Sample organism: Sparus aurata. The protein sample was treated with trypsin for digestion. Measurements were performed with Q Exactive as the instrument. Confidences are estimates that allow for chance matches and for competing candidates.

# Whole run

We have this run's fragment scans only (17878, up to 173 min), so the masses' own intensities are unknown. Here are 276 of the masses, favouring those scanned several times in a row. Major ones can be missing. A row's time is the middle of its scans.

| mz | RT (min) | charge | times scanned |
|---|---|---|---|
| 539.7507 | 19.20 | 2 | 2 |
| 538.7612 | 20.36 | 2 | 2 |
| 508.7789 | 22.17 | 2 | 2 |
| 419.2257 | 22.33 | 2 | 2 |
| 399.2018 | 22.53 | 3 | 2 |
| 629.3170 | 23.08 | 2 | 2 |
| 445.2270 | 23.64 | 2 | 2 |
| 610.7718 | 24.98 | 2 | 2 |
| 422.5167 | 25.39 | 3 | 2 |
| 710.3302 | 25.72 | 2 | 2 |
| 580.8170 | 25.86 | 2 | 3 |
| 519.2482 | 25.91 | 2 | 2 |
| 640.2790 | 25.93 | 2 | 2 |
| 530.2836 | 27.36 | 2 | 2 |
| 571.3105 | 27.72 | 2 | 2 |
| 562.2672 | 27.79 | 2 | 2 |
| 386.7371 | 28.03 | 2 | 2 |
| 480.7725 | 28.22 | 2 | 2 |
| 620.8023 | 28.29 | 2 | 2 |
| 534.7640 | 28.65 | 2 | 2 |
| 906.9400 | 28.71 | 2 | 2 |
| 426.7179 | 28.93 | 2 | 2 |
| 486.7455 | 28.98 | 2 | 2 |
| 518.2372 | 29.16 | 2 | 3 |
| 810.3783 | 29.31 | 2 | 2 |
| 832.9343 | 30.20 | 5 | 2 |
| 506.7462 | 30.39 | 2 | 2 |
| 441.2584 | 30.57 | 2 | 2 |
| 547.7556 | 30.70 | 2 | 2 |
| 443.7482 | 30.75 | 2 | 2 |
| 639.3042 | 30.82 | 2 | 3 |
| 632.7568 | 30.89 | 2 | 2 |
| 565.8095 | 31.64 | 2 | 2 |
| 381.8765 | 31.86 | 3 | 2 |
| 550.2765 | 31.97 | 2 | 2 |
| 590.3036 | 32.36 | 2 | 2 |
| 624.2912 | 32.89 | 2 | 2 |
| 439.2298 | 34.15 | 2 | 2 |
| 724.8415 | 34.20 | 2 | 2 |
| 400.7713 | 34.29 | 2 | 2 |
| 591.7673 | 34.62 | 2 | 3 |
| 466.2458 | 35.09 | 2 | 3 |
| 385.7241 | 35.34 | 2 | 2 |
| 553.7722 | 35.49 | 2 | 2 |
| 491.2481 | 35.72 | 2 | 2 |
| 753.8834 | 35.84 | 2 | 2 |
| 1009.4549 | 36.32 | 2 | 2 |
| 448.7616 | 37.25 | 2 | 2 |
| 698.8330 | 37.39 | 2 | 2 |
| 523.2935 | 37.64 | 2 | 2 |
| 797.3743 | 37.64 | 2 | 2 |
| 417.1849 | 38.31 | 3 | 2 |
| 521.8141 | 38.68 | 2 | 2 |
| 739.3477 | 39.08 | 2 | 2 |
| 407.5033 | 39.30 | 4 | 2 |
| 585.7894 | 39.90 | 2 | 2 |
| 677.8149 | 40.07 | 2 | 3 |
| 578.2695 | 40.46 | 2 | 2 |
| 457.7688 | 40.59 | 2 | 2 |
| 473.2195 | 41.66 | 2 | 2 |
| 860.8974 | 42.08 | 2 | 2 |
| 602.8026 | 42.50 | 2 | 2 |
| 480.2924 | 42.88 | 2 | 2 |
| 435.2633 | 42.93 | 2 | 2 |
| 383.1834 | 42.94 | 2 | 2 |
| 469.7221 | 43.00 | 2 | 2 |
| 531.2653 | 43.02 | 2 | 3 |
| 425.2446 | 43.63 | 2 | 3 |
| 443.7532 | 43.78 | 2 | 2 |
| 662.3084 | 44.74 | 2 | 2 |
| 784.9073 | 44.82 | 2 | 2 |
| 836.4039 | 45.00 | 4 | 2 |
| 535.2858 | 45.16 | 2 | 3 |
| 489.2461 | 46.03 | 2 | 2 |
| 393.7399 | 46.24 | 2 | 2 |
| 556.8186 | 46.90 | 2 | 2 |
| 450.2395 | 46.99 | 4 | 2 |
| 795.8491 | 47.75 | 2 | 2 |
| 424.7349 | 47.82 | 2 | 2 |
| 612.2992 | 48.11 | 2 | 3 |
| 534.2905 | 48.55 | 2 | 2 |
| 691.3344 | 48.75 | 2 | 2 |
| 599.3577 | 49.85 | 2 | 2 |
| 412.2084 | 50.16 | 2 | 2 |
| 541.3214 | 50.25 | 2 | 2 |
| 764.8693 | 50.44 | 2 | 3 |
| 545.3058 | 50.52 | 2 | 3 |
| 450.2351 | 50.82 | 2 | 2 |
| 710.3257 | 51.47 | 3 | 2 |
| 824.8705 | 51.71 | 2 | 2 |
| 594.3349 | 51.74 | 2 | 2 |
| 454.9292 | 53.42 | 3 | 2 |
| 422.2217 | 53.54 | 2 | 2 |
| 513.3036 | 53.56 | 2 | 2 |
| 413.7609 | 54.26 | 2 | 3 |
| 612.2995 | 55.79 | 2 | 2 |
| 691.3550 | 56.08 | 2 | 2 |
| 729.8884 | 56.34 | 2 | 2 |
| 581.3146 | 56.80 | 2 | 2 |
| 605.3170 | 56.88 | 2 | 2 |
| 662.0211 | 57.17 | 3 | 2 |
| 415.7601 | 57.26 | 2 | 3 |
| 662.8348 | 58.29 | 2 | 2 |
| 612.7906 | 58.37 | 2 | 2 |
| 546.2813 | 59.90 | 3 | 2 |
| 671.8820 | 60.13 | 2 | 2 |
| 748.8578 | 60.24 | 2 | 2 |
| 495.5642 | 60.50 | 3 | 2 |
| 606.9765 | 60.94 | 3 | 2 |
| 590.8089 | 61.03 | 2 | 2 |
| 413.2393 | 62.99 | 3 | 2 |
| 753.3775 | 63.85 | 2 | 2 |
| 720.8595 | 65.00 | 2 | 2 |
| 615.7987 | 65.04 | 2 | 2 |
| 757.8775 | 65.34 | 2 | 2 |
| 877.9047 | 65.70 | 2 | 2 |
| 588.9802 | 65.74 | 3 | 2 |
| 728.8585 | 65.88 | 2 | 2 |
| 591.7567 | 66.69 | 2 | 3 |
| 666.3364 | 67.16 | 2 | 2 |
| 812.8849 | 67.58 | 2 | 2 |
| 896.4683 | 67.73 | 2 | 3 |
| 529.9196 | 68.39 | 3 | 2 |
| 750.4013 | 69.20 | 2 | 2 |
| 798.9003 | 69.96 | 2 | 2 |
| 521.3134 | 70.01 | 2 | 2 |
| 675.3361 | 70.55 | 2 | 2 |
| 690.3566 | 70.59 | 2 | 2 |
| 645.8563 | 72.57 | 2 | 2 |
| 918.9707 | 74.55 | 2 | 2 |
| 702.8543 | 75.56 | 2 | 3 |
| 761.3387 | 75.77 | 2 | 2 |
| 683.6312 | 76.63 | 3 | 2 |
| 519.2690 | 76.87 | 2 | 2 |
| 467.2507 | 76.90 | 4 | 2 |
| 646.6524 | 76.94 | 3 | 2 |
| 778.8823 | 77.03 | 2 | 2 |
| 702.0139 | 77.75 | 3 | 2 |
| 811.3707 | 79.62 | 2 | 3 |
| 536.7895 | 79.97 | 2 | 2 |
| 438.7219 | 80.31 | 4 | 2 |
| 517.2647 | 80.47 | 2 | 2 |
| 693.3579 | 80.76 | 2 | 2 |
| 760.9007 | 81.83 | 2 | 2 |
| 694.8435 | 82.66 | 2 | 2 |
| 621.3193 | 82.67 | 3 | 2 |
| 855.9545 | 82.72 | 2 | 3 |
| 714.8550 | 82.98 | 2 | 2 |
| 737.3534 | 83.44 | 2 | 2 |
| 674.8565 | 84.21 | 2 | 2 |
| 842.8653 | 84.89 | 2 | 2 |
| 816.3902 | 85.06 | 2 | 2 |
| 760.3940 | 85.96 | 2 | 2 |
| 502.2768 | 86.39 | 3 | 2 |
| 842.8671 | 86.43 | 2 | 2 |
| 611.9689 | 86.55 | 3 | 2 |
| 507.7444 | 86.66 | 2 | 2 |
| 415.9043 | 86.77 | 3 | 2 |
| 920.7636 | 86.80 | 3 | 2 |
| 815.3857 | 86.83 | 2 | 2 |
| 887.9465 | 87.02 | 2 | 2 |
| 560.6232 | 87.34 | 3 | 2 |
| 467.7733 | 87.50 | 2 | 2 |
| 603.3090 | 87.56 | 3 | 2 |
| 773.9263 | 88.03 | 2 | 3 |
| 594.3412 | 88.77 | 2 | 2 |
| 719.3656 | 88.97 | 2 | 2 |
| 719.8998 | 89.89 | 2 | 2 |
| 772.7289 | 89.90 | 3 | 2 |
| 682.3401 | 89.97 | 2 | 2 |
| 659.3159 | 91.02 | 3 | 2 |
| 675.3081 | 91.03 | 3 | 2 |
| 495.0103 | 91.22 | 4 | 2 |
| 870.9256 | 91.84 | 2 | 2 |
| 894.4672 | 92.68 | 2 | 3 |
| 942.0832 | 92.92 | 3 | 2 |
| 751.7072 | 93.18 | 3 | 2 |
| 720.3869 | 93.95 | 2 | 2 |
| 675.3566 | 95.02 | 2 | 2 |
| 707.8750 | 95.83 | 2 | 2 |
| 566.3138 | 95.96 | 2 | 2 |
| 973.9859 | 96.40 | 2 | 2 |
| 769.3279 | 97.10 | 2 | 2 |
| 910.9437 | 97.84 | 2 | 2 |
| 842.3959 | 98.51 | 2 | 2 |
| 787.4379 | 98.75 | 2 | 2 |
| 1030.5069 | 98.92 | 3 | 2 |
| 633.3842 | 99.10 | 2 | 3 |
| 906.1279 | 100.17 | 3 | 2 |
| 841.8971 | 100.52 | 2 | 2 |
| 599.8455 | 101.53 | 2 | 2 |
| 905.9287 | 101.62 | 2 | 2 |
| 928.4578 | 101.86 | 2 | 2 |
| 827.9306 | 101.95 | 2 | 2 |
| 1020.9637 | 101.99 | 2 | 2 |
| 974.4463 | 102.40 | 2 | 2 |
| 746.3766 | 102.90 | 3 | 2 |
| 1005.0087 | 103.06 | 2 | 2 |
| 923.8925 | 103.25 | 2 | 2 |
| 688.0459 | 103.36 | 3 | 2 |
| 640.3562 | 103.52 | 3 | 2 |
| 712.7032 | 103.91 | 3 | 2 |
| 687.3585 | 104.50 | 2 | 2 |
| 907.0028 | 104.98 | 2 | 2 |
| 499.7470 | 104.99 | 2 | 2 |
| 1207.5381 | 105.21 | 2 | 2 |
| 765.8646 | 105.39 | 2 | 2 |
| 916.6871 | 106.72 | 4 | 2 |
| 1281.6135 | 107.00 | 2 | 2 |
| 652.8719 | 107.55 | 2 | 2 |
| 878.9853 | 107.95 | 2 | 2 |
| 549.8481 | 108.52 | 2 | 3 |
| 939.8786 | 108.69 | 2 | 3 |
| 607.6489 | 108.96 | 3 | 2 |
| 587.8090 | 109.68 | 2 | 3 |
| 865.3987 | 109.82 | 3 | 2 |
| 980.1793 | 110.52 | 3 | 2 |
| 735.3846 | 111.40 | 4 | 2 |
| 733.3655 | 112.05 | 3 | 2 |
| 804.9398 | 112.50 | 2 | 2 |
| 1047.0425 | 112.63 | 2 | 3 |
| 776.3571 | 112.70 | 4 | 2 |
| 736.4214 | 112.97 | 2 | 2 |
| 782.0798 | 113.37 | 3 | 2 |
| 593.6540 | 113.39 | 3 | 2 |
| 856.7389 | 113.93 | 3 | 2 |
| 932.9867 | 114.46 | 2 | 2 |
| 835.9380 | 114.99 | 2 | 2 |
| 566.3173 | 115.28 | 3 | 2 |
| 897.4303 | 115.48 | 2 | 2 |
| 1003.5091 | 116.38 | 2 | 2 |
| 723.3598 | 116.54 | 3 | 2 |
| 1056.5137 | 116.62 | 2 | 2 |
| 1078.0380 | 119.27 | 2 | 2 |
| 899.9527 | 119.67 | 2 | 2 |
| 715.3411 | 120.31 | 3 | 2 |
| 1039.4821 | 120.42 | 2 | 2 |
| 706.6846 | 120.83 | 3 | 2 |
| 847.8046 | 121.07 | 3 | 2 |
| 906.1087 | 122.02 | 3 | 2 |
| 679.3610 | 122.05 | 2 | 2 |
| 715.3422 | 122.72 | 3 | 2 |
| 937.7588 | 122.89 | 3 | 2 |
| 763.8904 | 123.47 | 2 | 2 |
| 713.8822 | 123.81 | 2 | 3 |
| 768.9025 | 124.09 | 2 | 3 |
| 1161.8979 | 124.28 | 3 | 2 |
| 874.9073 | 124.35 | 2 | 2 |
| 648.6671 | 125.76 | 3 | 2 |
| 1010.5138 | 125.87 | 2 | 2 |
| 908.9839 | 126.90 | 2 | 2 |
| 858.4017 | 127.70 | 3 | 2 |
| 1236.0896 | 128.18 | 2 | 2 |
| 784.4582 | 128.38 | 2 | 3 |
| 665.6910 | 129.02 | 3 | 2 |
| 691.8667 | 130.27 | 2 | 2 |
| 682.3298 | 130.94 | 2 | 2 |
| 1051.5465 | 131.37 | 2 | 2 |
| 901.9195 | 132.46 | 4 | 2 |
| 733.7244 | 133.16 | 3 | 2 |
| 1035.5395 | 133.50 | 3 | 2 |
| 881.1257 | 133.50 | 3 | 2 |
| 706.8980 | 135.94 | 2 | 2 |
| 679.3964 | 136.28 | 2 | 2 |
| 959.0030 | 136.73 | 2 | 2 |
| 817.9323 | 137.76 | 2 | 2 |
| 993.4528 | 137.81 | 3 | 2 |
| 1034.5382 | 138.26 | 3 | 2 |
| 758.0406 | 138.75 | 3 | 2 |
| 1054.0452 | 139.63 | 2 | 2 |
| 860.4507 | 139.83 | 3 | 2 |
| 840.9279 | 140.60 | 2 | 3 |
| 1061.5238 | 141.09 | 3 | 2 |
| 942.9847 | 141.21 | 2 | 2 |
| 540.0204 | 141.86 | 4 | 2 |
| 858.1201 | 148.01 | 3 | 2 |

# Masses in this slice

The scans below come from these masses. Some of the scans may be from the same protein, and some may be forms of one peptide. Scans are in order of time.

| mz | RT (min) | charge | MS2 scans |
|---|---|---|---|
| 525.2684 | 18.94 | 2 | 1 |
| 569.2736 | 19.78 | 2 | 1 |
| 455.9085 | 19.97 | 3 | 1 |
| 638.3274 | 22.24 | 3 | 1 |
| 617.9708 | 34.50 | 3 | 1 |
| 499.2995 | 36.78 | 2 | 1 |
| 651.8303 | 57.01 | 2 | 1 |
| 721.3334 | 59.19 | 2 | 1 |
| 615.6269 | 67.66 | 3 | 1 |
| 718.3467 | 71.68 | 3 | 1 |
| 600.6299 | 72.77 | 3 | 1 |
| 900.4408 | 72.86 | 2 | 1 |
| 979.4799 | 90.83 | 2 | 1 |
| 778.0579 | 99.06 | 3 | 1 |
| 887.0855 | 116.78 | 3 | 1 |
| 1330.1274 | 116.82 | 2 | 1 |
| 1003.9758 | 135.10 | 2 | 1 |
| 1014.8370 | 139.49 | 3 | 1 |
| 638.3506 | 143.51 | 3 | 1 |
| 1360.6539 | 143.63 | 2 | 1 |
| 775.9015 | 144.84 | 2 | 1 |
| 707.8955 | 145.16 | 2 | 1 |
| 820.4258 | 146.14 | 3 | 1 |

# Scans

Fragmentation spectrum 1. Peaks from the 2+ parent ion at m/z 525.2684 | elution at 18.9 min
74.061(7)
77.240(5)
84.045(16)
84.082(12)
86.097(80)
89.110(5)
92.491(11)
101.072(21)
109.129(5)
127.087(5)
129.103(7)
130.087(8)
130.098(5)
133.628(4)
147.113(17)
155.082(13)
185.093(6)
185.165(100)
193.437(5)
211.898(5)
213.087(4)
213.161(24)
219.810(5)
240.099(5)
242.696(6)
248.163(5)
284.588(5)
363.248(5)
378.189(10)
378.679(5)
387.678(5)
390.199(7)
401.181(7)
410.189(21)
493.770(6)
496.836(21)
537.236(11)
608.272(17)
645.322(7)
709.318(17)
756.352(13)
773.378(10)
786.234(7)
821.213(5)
Putative IDs: {"LVQTAM(ox)NEK": "99%"}
Source protein: ATP-dependent 6-phosphofructokinase (PFKL, A0A671Z490)
Fragment ions:
* 185.165 = a2
* 86.097 = L/I immonium
* 213.161 = b2
* 101.072 = Q immonium
* 410.189 = y7-H2O²⁺
* 147.113 = y1
* 608.272 = y5
* 709.318 = y6
* 84.045 = E-H2O immonium
* 84.082 = K-NH3 immonium
* 537.236 = y4
* 773.378 = y7-CH4SO
* 130.087 = y1-NH3
* 645.322 = y6-CH4SO
* 129.103 = y1-H2O
* 74.061 = T immonium
* 390.199 = y3

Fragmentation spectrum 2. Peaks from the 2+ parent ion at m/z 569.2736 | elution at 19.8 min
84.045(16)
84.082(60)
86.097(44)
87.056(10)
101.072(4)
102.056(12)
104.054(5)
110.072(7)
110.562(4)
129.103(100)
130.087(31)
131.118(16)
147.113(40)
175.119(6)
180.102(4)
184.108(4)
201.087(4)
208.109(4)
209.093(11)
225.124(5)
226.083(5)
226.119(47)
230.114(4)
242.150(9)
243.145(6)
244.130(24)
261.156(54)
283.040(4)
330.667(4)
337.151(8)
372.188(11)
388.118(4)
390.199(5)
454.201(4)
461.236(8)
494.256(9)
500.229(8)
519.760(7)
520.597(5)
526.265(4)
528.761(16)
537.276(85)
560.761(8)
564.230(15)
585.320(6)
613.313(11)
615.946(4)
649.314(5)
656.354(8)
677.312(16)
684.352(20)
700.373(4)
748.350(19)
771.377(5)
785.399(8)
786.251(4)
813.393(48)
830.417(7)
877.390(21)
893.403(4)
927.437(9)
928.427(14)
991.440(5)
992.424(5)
Putative IDs: {"RM(ox)EMLAENK": "50%", "RMEM(ox)LAENK": "50%"}
The doubt is over which residue is modified.
Source protein: Cytochrome P450, family 2, subfamily X, polypeptide 9 (LOC115586055, A0A671VJ39)
Fragment ions (first sequence):
* 129.103 = y1-H2O
* 537.276 = precursor-CH4SO²⁺
* 84.082 = K-NH3 immonium
* 261.156 = y2
* 813.393 = b7-CH4SO
* 86.097 = L/I immonium
* 147.113 = y1
* 130.087 = y1-NH3
* 244.130 = y2-NH3
* 877.390 = b7
* 684.352 = b6-CH4SO
* 748.350 = b6
* 677.312 = b5
* 84.045 = E-H2O immonium
* 564.230 = b4
* 102.056 = E immonium
* 613.313 = b5-CH4SO
* 372.188 = y3-H2O
* 87.056 = N immonium
* 927.437 = b8-CH4SO
* 560.761 = precursor-NH3²⁺
* 461.236 = y4
* 500.229 = b4-CH4SO
* 243.145 = y2-H2O
* 991.440 = b8
* 390.199 = y3
* 104.054 = M immonium
* 649.314 = a5

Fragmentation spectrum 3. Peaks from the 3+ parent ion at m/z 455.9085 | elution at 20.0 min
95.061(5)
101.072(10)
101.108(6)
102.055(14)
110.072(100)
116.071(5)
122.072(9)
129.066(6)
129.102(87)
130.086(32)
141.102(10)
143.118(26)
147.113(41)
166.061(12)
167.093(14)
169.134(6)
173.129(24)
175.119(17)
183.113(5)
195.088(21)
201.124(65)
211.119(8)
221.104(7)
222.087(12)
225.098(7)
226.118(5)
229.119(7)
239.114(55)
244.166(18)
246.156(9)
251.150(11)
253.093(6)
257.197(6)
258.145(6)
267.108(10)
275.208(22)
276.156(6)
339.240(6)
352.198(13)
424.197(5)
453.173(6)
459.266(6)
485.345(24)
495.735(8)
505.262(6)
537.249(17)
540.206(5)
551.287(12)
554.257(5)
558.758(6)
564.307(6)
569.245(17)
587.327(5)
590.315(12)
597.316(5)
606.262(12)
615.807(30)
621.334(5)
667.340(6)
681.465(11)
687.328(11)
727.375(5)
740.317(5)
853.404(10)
Putative IDs: {"THLSLSHEADKK": "99%"}
Source protein: C-1-tetrahydrofolate synthase, cytoplasmic (MTHFD1, A0A671XDP2)
Fragment ions:
* 110.072 = H immonium
* 129.102 = y1-H2O
* 239.114 = b2
* 147.113 = y1
* 130.086 = y1-NH3
* 275.208 = y2
* 102.055 = E immonium
* 352.198 = b3
* 590.315 = y5
* 211.119 = a2
* 221.104 = b2-H2O
* 564.307 = y10²⁺
* 257.197 = y2-H2O
* 101.108 = K immonium
* 453.173 = internal HEAD
* 621.334 = b6-H2O
* 727.375 = y6

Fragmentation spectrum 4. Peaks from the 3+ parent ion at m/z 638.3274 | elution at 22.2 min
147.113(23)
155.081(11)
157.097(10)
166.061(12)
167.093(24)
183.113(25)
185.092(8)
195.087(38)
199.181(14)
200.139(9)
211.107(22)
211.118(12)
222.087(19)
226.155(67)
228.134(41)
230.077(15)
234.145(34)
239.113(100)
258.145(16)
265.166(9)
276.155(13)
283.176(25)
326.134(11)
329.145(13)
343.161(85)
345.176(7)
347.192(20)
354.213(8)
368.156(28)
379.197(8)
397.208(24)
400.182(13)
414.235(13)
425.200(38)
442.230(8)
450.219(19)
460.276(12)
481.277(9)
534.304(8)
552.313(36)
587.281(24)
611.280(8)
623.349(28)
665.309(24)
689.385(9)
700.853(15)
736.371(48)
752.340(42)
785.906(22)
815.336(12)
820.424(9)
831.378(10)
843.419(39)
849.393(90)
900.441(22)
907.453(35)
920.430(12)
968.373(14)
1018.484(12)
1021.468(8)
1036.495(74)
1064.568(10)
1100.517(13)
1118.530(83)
Putative IDs: {"LNDVAGPKPTAPSSQSESK": "99%"}
Source protein: Heparin binding growth factor (HDGF, A0A671VY78)
Fragment ions:
* 849.393 = y8
* 343.161 = b3
* 1118.530 = y11
* 226.155 = internal PK
* 736.371 = y15²⁺
* 752.340 = y7
* 228.134 = b2
* 843.419 = y17²⁺
* 425.200 = y8²⁺
* 234.145 = y2
* 283.176 = internal GPK
* 665.309 = y6
* 147.113 = y1
* 900.441 = y18²⁺
* 785.906 = y16²⁺
* 211.107 = b2-NH3
* 450.219 = y4
* 230.077 = internal ND
* 700.853 = y14²⁺
* 400.182 = internal NDVA
* 329.145 = internal NDV
* 1100.517 = y11-H2O
* 414.235 = a4
* 920.430 = y9
* 155.081 = internal GP
* 326.134 = b3-NH3
* 157.097 = internal PS-CO
* 1064.568 = b11
* 831.378 = y8-H2O
* 200.139 = a2
* 354.213 = internal AGPK
* 185.092 = internal PS
* 442.230 = b4
* 1021.468 = y10
* 345.176 = y3-H2O

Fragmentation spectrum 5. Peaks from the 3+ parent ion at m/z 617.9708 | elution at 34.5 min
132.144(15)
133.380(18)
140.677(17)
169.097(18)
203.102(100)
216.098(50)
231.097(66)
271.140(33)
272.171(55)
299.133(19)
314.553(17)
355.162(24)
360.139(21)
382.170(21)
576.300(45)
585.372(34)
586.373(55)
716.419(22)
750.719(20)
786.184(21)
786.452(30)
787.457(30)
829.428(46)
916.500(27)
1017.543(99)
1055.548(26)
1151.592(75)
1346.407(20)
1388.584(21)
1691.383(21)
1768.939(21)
Putative IDs: {"TEEAGAAAPGPAPGRGEWK": "60%"}
Source protein: OCIA domain containing 2 (OCIAD2, A0A671YB54), if the peptide is right
Fragment ions:
* 203.102 = a2
* 1151.592 = y11
* 231.097 = b2
* 829.428 = y7
* 576.300 = y11²⁺
* 271.140 = internal AGAA
* 360.139 = b3

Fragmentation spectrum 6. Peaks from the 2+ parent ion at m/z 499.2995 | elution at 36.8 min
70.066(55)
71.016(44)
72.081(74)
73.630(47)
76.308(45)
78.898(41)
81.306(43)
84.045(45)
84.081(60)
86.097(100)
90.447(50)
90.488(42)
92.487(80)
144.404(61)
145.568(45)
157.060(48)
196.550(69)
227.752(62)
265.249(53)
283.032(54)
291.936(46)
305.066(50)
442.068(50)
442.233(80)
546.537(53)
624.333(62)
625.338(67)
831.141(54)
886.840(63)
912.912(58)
Putative IDs: {"(ac)-NAAVRAVVR": "90%"}
Source protein: a variant or close relative of ATP-dependent 6-phosphofructokinase (PFKL, A0A671Z490)
Fragment ions:
* 72.081 = V immonium
* 625.338 = b6
* 157.060 = b1

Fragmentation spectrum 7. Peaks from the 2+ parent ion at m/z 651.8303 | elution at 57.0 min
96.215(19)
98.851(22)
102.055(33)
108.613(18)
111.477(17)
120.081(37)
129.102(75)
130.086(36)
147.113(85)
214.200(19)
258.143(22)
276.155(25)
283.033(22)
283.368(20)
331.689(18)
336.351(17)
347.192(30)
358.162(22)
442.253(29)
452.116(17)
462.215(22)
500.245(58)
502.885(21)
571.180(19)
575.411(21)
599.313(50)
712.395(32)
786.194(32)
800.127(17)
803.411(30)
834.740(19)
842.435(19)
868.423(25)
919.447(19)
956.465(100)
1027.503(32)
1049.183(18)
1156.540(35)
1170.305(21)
Putative IDs: {"RLDDVLEDAEK": "99%"}
Source protein: 26S proteasome non-ATPase regulatory subunit 6 (PSMD6, A0A671UKQ7)
Fragment ions:
* 956.465 = b8
* 147.113 = y1
* 129.102 = y1-H2O
* 500.245 = b4
* 599.313 = b5
* 130.086 = y1-NH3
* 1156.540 = b10
* 102.055 = E immonium
* 712.395 = b6
* 1027.503 = b9
* 347.192 = y3
* 803.411 = y7
* 276.155 = y2
* 462.215 = y4
* 358.162 = internal LED
* 258.143 = y2-H2O

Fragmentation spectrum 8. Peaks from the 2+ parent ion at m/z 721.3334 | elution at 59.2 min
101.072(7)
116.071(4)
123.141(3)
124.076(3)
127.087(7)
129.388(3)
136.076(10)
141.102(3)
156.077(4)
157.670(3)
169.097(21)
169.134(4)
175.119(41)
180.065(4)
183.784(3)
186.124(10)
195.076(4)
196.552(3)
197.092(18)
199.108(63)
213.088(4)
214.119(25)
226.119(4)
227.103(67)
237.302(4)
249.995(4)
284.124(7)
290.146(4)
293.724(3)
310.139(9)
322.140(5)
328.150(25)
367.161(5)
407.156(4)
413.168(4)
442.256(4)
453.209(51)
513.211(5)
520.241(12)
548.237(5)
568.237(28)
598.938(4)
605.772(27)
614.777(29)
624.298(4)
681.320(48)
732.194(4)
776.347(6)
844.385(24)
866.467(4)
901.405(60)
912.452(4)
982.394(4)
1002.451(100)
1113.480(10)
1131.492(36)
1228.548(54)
Putative IDs: {"VNPETGYIDYDR": "99%"}
Source protein: Serine hydroxymethyltransferase (SHMT1, A0A671WIA5)
Fragment ions:
* 1002.451 = y8
* 227.103 = internal PE
* 199.108 = internal PE-CO
* 901.405 = y7
* 1228.548 = y10
* 453.209 = y3
* 681.320 = y5
* 175.119 = y1
* 1131.492 = y9
* 614.777 = y10²⁺
* 568.237 = y4
* 605.772 = y10-H2O²⁺
* 214.119 = b2
* 328.150 = internal PET
* 844.385 = y6
* 197.092 = b2-NH3
* 136.076 = Y immonium
* 186.124 = a2
* 1113.480 = y9-H2O
* 310.139 = internal PET-H2O
* 322.140 = internal TGY
* 548.237 = internal PETGY
* 290.146 = y2

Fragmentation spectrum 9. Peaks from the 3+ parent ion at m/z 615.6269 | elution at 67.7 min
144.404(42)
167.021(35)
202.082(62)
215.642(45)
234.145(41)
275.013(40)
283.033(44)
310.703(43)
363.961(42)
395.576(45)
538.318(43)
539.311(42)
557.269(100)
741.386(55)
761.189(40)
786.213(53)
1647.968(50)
Putative IDs: {"ISNSDEDPFVAIHADSK": "60%"}
Source protein: Alpha-amylase (LOC115571918, A0A671YDE8), if the peptide is right
Fragment ions:
* 557.269 = y5
* 741.386 = y7
* 234.145 = y2

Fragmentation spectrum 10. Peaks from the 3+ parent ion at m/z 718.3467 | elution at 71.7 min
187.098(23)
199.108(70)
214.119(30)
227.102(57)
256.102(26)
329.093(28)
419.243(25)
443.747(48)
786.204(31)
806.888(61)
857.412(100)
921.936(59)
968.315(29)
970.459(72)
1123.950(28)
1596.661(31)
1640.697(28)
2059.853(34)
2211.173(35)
Putative IDs: {"VNPETGYIDYDRLQENAR": "90%"}
Source protein: Serine hydroxymethyltransferase (SHMT1, A0A671WIA5)
Fragment ions:
* 857.412 = y14²⁺
* 970.459 = y16²⁺
* 199.108 = internal PE-CO
* 806.888 = y13²⁺
* 921.936 = y15²⁺
* 227.102 = internal PE
* 443.747 = y7²⁺
* 214.119 = b2

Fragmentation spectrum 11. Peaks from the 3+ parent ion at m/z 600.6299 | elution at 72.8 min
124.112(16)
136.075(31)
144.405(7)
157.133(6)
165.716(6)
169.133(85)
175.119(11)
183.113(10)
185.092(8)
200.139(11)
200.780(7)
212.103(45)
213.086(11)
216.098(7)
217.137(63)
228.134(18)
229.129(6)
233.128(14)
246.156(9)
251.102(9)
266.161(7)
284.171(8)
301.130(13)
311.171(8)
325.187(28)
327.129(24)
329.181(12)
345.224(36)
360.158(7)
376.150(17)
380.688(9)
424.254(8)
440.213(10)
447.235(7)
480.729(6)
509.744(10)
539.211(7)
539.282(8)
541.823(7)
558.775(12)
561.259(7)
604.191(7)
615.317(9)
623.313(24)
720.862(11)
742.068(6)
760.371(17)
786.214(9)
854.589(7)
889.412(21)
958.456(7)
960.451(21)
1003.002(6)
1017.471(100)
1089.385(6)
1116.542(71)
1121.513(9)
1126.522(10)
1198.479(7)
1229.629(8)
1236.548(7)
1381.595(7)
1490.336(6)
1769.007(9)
Putative IDs: {"IMDPNIVGAEHYDVAR": "99%"}
Source protein: ATP synthase subunit beta (ATP5F1B, A0A671YXY2)
Fragment ions:
* 1017.471 = y9
* 1116.542 = y10
* 217.137 = a2
* 212.103 = internal PN
* 345.224 = y3
* 136.075 = Y immonium
* 325.187 = internal PNI
* 327.129 = internal DPN
* 623.313 = y5
* 889.412 = y7
* 960.451 = y8
* 228.134 = internal NI
* 760.371 = y6
* 301.130 = internal HY
* 558.775 = y10²⁺
* 200.139 = internal NI-CO
* 175.119 = y1
* 720.862 = y13²⁺
* 213.086 = internal DP
* 440.213 = internal DPNI
* 615.317 = y11²⁺
* 380.688 = y6²⁺
* 246.156 = y2
* 1229.629 = y11
* 424.254 = internal PNIV
* 185.092 = internal DP-CO
* 360.158 = b3
* 229.129 = y2-NH3
* 480.729 = y8²⁺

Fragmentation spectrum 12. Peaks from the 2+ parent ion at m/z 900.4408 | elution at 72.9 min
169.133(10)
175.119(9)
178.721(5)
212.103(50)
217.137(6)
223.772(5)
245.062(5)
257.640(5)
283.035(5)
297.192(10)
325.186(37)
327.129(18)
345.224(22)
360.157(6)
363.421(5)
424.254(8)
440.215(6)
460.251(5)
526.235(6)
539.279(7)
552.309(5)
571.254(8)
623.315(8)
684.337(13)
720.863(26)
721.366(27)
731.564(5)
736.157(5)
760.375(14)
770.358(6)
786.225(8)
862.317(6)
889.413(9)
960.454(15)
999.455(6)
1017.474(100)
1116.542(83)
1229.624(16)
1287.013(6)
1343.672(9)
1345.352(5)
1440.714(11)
Same neutral mass as scan 11, at another charge and at about the same time. The peaks in common include scan 11's y5, y6, y7, y8, y9, y10, y11 and y13²⁺.
Putative IDs: {"IMDPNIVGAEHYDVAR": "99%"}
Source protein: ATP synthase subunit beta (ATP5F1B, A0A671YXY2)
Fragment ions:
* 1017.474 = y9
* 1116.542 = y10
* 212.103 = internal PN
* 325.186 = internal PNI
* 721.366 = y13²⁺+i
* 720.863 = y13²⁺
* 345.224 = y3
* 327.129 = internal DPN
* 1229.624 = y11
* 960.454 = y8
* 760.375 = y6
* 684.337 = b6
* 1440.714 = y13
* 175.119 = y1
* 889.413 = y7
* 1343.672 = y12
* 623.315 = y5
* 571.254 = b5
* 424.254 = internal PNIV
* 217.137 = a2
* 360.157 = b3
* 440.215 = internal DPNI
* 999.455 = y9-H2O
* 460.251 = y4
* 552.309 = internal PNIVGA

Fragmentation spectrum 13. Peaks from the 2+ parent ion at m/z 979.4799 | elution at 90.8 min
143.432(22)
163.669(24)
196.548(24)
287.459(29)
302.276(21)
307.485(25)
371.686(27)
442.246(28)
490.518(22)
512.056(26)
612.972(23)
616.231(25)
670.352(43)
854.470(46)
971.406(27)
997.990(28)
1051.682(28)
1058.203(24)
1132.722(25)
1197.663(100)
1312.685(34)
Putative IDs: {"ISNSDEDPFVAIHADSKL": "60%"}
Source protein: Alpha-amylase (LOC115571918, A0A671YDE8), if the peptide is right
Fragment ions:
* 1197.663 = y11
* 854.470 = y8
* 670.352 = y6
* 1312.685 = y12

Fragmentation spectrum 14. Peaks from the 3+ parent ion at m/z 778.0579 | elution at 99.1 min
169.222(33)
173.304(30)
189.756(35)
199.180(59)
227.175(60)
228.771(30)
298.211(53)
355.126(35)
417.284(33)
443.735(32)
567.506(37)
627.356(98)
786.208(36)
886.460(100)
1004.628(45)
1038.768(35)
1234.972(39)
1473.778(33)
Putative IDs: {"ILAFPSNQFGNQEPGNETQIK": "60%"}
Source protein: Glutathione peroxidase (GPX4a, M4PIF9), if the peptide is right
Fragment ions:
* 886.460 = y8
* 227.175 = b2
* 199.180 = a2
* 298.211 = b3
* 443.735 = y8²⁺

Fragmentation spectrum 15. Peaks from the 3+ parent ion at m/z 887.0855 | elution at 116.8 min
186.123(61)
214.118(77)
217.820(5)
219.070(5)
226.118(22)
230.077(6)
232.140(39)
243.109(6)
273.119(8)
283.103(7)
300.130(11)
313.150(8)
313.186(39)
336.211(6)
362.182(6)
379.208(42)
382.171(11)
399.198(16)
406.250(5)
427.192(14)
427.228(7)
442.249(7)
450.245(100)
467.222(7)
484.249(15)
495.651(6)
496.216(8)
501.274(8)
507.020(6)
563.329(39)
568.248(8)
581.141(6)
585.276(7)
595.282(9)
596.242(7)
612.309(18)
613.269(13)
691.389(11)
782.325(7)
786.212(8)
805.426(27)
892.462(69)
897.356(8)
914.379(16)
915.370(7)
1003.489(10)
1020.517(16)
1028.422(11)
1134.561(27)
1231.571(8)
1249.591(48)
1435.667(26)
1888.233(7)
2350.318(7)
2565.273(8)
Putative IDs: {"NVVNGQPQSNWWDNQSNQIAFGR": "99%"}
Source protein: Alpha-amylase (LOC115571918, A0A671YDE8)
Fragment ions:
* 450.245 = y4
* 214.118 = b2
* 892.462 = y8
* 186.123 = a2
* 1249.591 = y11
* 379.208 = y3
* 313.186 = b3
* 232.140 = y2
* 563.329 = y5
* 805.426 = y7
* 1134.561 = y10
* 1435.667 = y12
* 226.118 = internal QP
* 612.309 = b6
* 399.198 = internal VNGQ
* 1020.517 = y9
* 484.249 = b5
* 427.192 = internal PQSN
* 613.269 = internal PQSNW
* 691.389 = y6
* 300.130 = internal NGQ
* 1003.489 = y9-NH3
* 595.282 = b6-NH3
* 313.150 = internal PQS
* 1231.571 = y11-H2O
* 467.222 = b5-NH3
* 427.228 = b4
* 243.109 = internal NQ
* 230.077 = internal DN
* 362.182 = y3-NH3

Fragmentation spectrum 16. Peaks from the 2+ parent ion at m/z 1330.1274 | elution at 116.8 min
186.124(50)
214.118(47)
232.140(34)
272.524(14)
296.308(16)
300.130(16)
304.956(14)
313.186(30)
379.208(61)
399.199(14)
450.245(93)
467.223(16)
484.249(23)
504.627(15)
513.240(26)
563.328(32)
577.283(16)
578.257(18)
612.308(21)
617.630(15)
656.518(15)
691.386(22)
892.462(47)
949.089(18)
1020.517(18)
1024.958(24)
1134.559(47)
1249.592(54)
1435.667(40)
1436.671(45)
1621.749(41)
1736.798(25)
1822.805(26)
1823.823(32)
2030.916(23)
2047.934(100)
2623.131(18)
The same neutral mass as scan 15, at another charge and at about the same time. The peaks in common include scan 15's y4, y5, y6, y8, y9, y10, y11 and y12.
Putative IDs: {"NVVNGQPQSNWWDNQSNQIAFGR": "99%"}
Source protein: Alpha-amylase (LOC115571918, A0A671YDE8)
Fragment ions:
* 2047.934 = y17
* 450.245 = y4
* 379.208 = y3
* 1249.592 = y11
* 186.124 = a2
* 214.118 = b2
* 892.462 = y8
* 1134.559 = y10
* 1436.671 = y12+i
* 1621.749 = y13
* 1435.667 = y12
* 232.140 = y2
* 563.328 = y5
* 313.186 = b3
* 484.249 = b5
* 2030.916 = y17-NH3
* 691.386 = y6
* 612.308 = b6
* 1020.517 = y9
* 300.130 = internal NGQ
* 467.223 = b5-NH3
* 399.199 = internal VNGQ

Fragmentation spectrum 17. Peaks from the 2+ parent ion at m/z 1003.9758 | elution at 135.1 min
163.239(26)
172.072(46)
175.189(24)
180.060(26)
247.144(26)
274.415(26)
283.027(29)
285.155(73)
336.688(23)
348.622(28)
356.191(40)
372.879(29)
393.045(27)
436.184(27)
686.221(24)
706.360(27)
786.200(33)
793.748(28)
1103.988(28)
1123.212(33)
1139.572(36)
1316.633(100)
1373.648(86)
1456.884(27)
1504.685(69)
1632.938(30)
Putative IDs: {"NGIAFMGPPSQAMWSLGDK": "90%"}
Source protein: acetyl-CoA carboxylase (ACACA, A0A671USZ3)
Fragment ions:
* 1316.633 = y12
* 1373.648 = y13
* 285.155 = b3
* 1504.685 = y14
* 172.072 = b2
* 356.191 = b4

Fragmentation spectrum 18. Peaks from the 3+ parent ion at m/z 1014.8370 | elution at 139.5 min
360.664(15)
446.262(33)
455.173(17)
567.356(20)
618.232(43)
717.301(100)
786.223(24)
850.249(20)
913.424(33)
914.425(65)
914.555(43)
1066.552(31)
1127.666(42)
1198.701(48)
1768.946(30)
Putative IDs: {"MADHYVPVPGGTNNNNYANVELILDIAK": "90%"}
Source protein: acetyl-CoA carboxylase (ACACA, A0A671USZ3)
Fragment ions:
* 717.301 = b6
* 1198.701 = y11
* 914.555 = y8
* 618.232 = b5
* 1127.666 = y10
* 446.262 = y4
* 913.424 = b8
* 455.173 = b4

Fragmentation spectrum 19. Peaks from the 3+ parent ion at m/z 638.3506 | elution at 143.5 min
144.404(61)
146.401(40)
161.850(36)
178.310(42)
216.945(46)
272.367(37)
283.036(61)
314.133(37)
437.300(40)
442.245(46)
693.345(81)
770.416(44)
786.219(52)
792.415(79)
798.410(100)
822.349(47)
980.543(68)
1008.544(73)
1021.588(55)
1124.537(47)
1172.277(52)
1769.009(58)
Putative IDs: {"DLNREGLPLIVFANWR": "90%"}
Source protein: acetyl-CoA carboxylase (ACACA, A0A671USZ3)
Fragment ions:
* 798.410 = b7
* 693.345 = y5
* 792.415 = y6
* 1008.544 = b9
* 770.416 = a7

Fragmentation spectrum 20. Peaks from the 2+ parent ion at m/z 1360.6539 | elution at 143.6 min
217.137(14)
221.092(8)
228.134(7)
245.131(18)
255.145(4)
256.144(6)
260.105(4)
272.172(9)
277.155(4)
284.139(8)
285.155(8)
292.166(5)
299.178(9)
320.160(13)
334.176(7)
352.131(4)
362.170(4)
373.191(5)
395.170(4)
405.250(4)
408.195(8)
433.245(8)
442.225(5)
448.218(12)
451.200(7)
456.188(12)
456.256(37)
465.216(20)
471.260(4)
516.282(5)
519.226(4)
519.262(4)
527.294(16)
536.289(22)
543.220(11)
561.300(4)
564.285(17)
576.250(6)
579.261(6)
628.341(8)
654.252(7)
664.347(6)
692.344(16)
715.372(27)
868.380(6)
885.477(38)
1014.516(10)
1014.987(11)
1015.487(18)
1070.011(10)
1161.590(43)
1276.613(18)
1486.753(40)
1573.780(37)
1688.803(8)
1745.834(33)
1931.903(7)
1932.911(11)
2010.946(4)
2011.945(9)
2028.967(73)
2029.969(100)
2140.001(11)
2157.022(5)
Putative IDs: {"MLYGVQPWGDSPIDFEGLSTAPSPR": "99%"}
Source protein: acetyl-CoA carboxylase (ACACA, A0A671USZ3)
Fragment ions:
* 2029.969 = y19+i
* 2028.967 = y19
* 1161.590 = y11
* 1486.753 = y14
* 885.477 = y9
* 456.256 = y4
* 1573.780 = y15
* 1745.834 = y17
* 715.372 = y7
* 536.289 = a5
* 465.216 = b4
* 245.131 = b2
* 1276.613 = y12
* 1015.487 = y19²⁺+i
* 564.285 = b5
* 527.294 = y5
* 692.344 = b6
* 217.137 = a2
* 320.160 = internal YGV
* 456.188 = internal PWGD
* 448.218 = internal YGVQ
* 543.220 = internal PWGDS
* 1014.987 = y19²⁺
* 2140.001 = y20-NH3
* 1932.911 = y18+i
* 1014.516 = y10
* 1070.011 = y20-H2O²⁺
* 2011.945 = y19-NH3
* 272.172 = y2
* 628.341 = y6
* 284.139 = internal PW
* 285.155 = internal GVQ
* 433.245 = internal LYGV
* 408.195 = b3
* 1688.803 = y16
* 221.092 = internal YG
* 228.134 = internal VQ
* 334.176 = internal LYG
* 1931.903 = y18
* 256.144 = internal PW-CO
* 664.347 = a6
* 2157.022 = y20
* 277.155 = internal LY
* 255.145 = y2-NH3
* 2010.946 = y19-H2O

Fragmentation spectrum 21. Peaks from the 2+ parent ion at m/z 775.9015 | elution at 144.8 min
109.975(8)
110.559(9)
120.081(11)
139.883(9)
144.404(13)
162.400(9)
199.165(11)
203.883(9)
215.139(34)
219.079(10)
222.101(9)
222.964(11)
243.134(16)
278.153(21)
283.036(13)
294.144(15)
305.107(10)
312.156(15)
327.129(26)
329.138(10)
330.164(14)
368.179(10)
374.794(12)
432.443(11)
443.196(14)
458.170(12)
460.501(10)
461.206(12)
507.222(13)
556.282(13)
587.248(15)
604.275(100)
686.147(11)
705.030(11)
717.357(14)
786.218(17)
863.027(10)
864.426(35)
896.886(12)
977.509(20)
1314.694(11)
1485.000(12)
Putative IDs: {"ELSMLIFLPNDMK": "99%"}
Source protein: Serpin B6 (LOC115569725, A0A671Z396)
Fragment ions:
* 604.275 = y5
* 864.426 = y7
* 215.139 = a2
* 327.129 = internal PND
* 278.153 = y2
* 977.509 = y8
* 243.134 = b2
* 587.248 = y5-NH3
* 312.156 = b3-H2O
* 330.164 = b3
* 443.196 = b4-H2O
* 717.357 = y6
* 556.282 = b5-H2O
* 507.222 = y4
* 461.206 = b4
* 458.170 = internal PNDM
* 120.081 = F immonium
* 219.079 = internal SM

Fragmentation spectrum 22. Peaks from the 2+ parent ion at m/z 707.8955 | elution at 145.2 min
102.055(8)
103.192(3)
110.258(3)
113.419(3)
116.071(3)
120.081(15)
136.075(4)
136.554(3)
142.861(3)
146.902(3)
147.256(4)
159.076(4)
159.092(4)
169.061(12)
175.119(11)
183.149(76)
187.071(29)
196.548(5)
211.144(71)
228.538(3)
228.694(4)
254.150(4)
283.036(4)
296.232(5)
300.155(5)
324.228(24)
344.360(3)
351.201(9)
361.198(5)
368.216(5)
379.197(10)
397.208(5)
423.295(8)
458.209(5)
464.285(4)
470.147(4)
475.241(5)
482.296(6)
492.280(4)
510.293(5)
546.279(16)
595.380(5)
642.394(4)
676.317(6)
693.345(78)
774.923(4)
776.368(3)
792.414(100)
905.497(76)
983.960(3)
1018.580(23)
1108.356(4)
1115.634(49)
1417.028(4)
Against scan 19, the neutral mass is about 498.25 Da lighter. Recurring here: scan 19's y5 and y6. Moved by the same mass: scan 19's b7 to 300.155 (b3 here), b9 to 510.293 (b5 here).
Putative IDs: {"EGLPLIVFANWR": "99%"}
Source protein: acetyl-CoA carboxylase (ACACA, A0A671USZ3)
Fragment ions:
* 792.414 = y6
* 693.345 = y5
* 905.497 = y7
* 183.149 = internal LP-CO
* 211.144 = internal LP
* 1115.634 = y9
* 187.071 = b2
* 324.228 = internal LPL
* 1018.580 = y8
* 546.279 = y4
* 120.081 = F immonium
* 169.061 = b2-H2O
* 175.119 = y1
* 379.197 = b4-H2O
* 102.055 = a1
* 423.295 = internal PLIV
* 482.296 = a5
* 676.317 = y5-NH3
* 397.208 = b4
* 475.241 = y3
* 458.209 = y3-NH3
* 361.198 = y2
* 510.293 = b5
* 300.155 = b3
* 492.280 = b5-H2O
* 159.092 = W immonium
* 159.076 = a2

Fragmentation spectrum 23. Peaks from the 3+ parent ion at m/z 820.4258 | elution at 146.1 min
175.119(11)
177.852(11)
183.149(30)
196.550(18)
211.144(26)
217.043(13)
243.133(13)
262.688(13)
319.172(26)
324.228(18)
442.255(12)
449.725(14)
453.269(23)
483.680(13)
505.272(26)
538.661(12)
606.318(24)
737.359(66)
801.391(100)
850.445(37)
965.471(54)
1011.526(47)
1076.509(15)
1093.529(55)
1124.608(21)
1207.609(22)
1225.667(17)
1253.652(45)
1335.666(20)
Putative IDs: {"TMRDPSLPLLELQDIMTSVSGR": "99%"}
Source protein: acetyl-CoA carboxylase (ACACA, A0A671USZ3)
Fragment ions:
* 801.391 = b7
* 737.359 = y7
* 1093.529 = y10
* 965.471 = y9
* 1011.526 = b9
* 1253.652 = b11
* 850.445 = y8
* 183.149 = internal LP-CO
* 319.172 = y3
* 505.272 = y5
* 211.144 = internal LP
* 606.318 = y6
* 453.269 = internal PLLE
* 1124.608 = b10
* 1335.666 = y12
* 324.228 = internal LPL
* 1076.509 = y10-NH3
* 449.725 = b8²⁺
* 243.133 = internal LE
* 175.119 = y1

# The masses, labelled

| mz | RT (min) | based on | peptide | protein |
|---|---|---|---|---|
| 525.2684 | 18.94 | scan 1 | LVQTAM(ox)NEK | PFKL |
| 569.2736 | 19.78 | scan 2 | RM(ox)EMLAENK (site uncertain) | Cytochrome P450, family 2, subfamily X, polypeptide 9 (A0A671VJ39) |
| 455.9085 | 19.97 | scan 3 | THLSLSHEADKK | MTHFD1 |
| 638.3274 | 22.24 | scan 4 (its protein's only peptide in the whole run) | LNDVAGPKPTAPSSQSESK | HDGF (rests on one peptide) |
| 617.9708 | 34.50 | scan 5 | TEEAGAAAPGPAPGRGEWK (uncertain) | OCIAD2, if the peptide is right |
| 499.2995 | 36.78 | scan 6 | (ac)-NAAVRAVVR | a variant or close relative of PFKL |
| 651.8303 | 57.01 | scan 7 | RLDDVLEDAEK | PSMD6 |
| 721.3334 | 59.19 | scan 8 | VNPETGYIDYDR | SHMT1 |
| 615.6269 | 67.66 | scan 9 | ISNSDEDPFVAIHADSK (uncertain) | Alpha-amylase (A0A671YDE8), if the peptide is right |
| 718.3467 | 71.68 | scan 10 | VNPETGYIDYDRLQENAR | SHMT1 |
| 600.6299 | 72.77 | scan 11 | IMDPNIVGAEHYDVAR | ATP5F1B |
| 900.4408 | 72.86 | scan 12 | IMDPNIVGAEHYDVAR | ATP5F1B |
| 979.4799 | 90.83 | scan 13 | ISNSDEDPFVAIHADSKL (uncertain) | Alpha-amylase (A0A671YDE8), if the peptide is right |
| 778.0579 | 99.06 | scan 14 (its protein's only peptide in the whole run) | ILAFPSNQFGNQEPGNETQIK (uncertain) | GPX4a, if the peptide is right (rests on one peptide) |
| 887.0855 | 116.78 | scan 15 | NVVNGQPQSNWWDNQSNQIAFGR | Alpha-amylase (A0A671YDE8) |
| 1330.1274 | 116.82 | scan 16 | NVVNGQPQSNWWDNQSNQIAFGR | Alpha-amylase (A0A671YDE8) |
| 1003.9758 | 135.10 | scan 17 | NGIAFMGPPSQAMWSLGDK | ACACA |
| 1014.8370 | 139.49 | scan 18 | MADHYVPVPGGTNNNNYANVELILDIAK | ACACA |
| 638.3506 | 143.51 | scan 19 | DLNREGLPLIVFANWR | ACACA |
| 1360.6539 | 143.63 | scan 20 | MLYGVQPWGDSPIDFEGLSTAPSPR | ACACA |
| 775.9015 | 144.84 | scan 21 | ELSMLIFLPNDMK | Serpin B6 (A0A671Z396) |
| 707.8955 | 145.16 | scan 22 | EGLPLIVFANWR | ACACA |
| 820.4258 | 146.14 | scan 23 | TMRDPSLPLLELQDIMTSVSGR | ACACA |

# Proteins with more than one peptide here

- Scans 1 and 6: 2 peptides of ATP-dependent 6-phosphofructokinase (PFKL, A0A671Z490) or of its close relatives.
- Scans 8 and 10: 2 peptides of Serine hydroxymethyltransferase (SHMT1, A0A671WIA5). These scans cover residues 176-193 of its 485 residues.
- Scans 17, 18, 19, 20, 22 and 23: 6 peptides of acetyl-CoA carboxylase (ACACA, A0A671USZ3). These scans cover residues 160-187, 214-232, 467-491, 877-898 and 2009-2024 of its 2324 residues.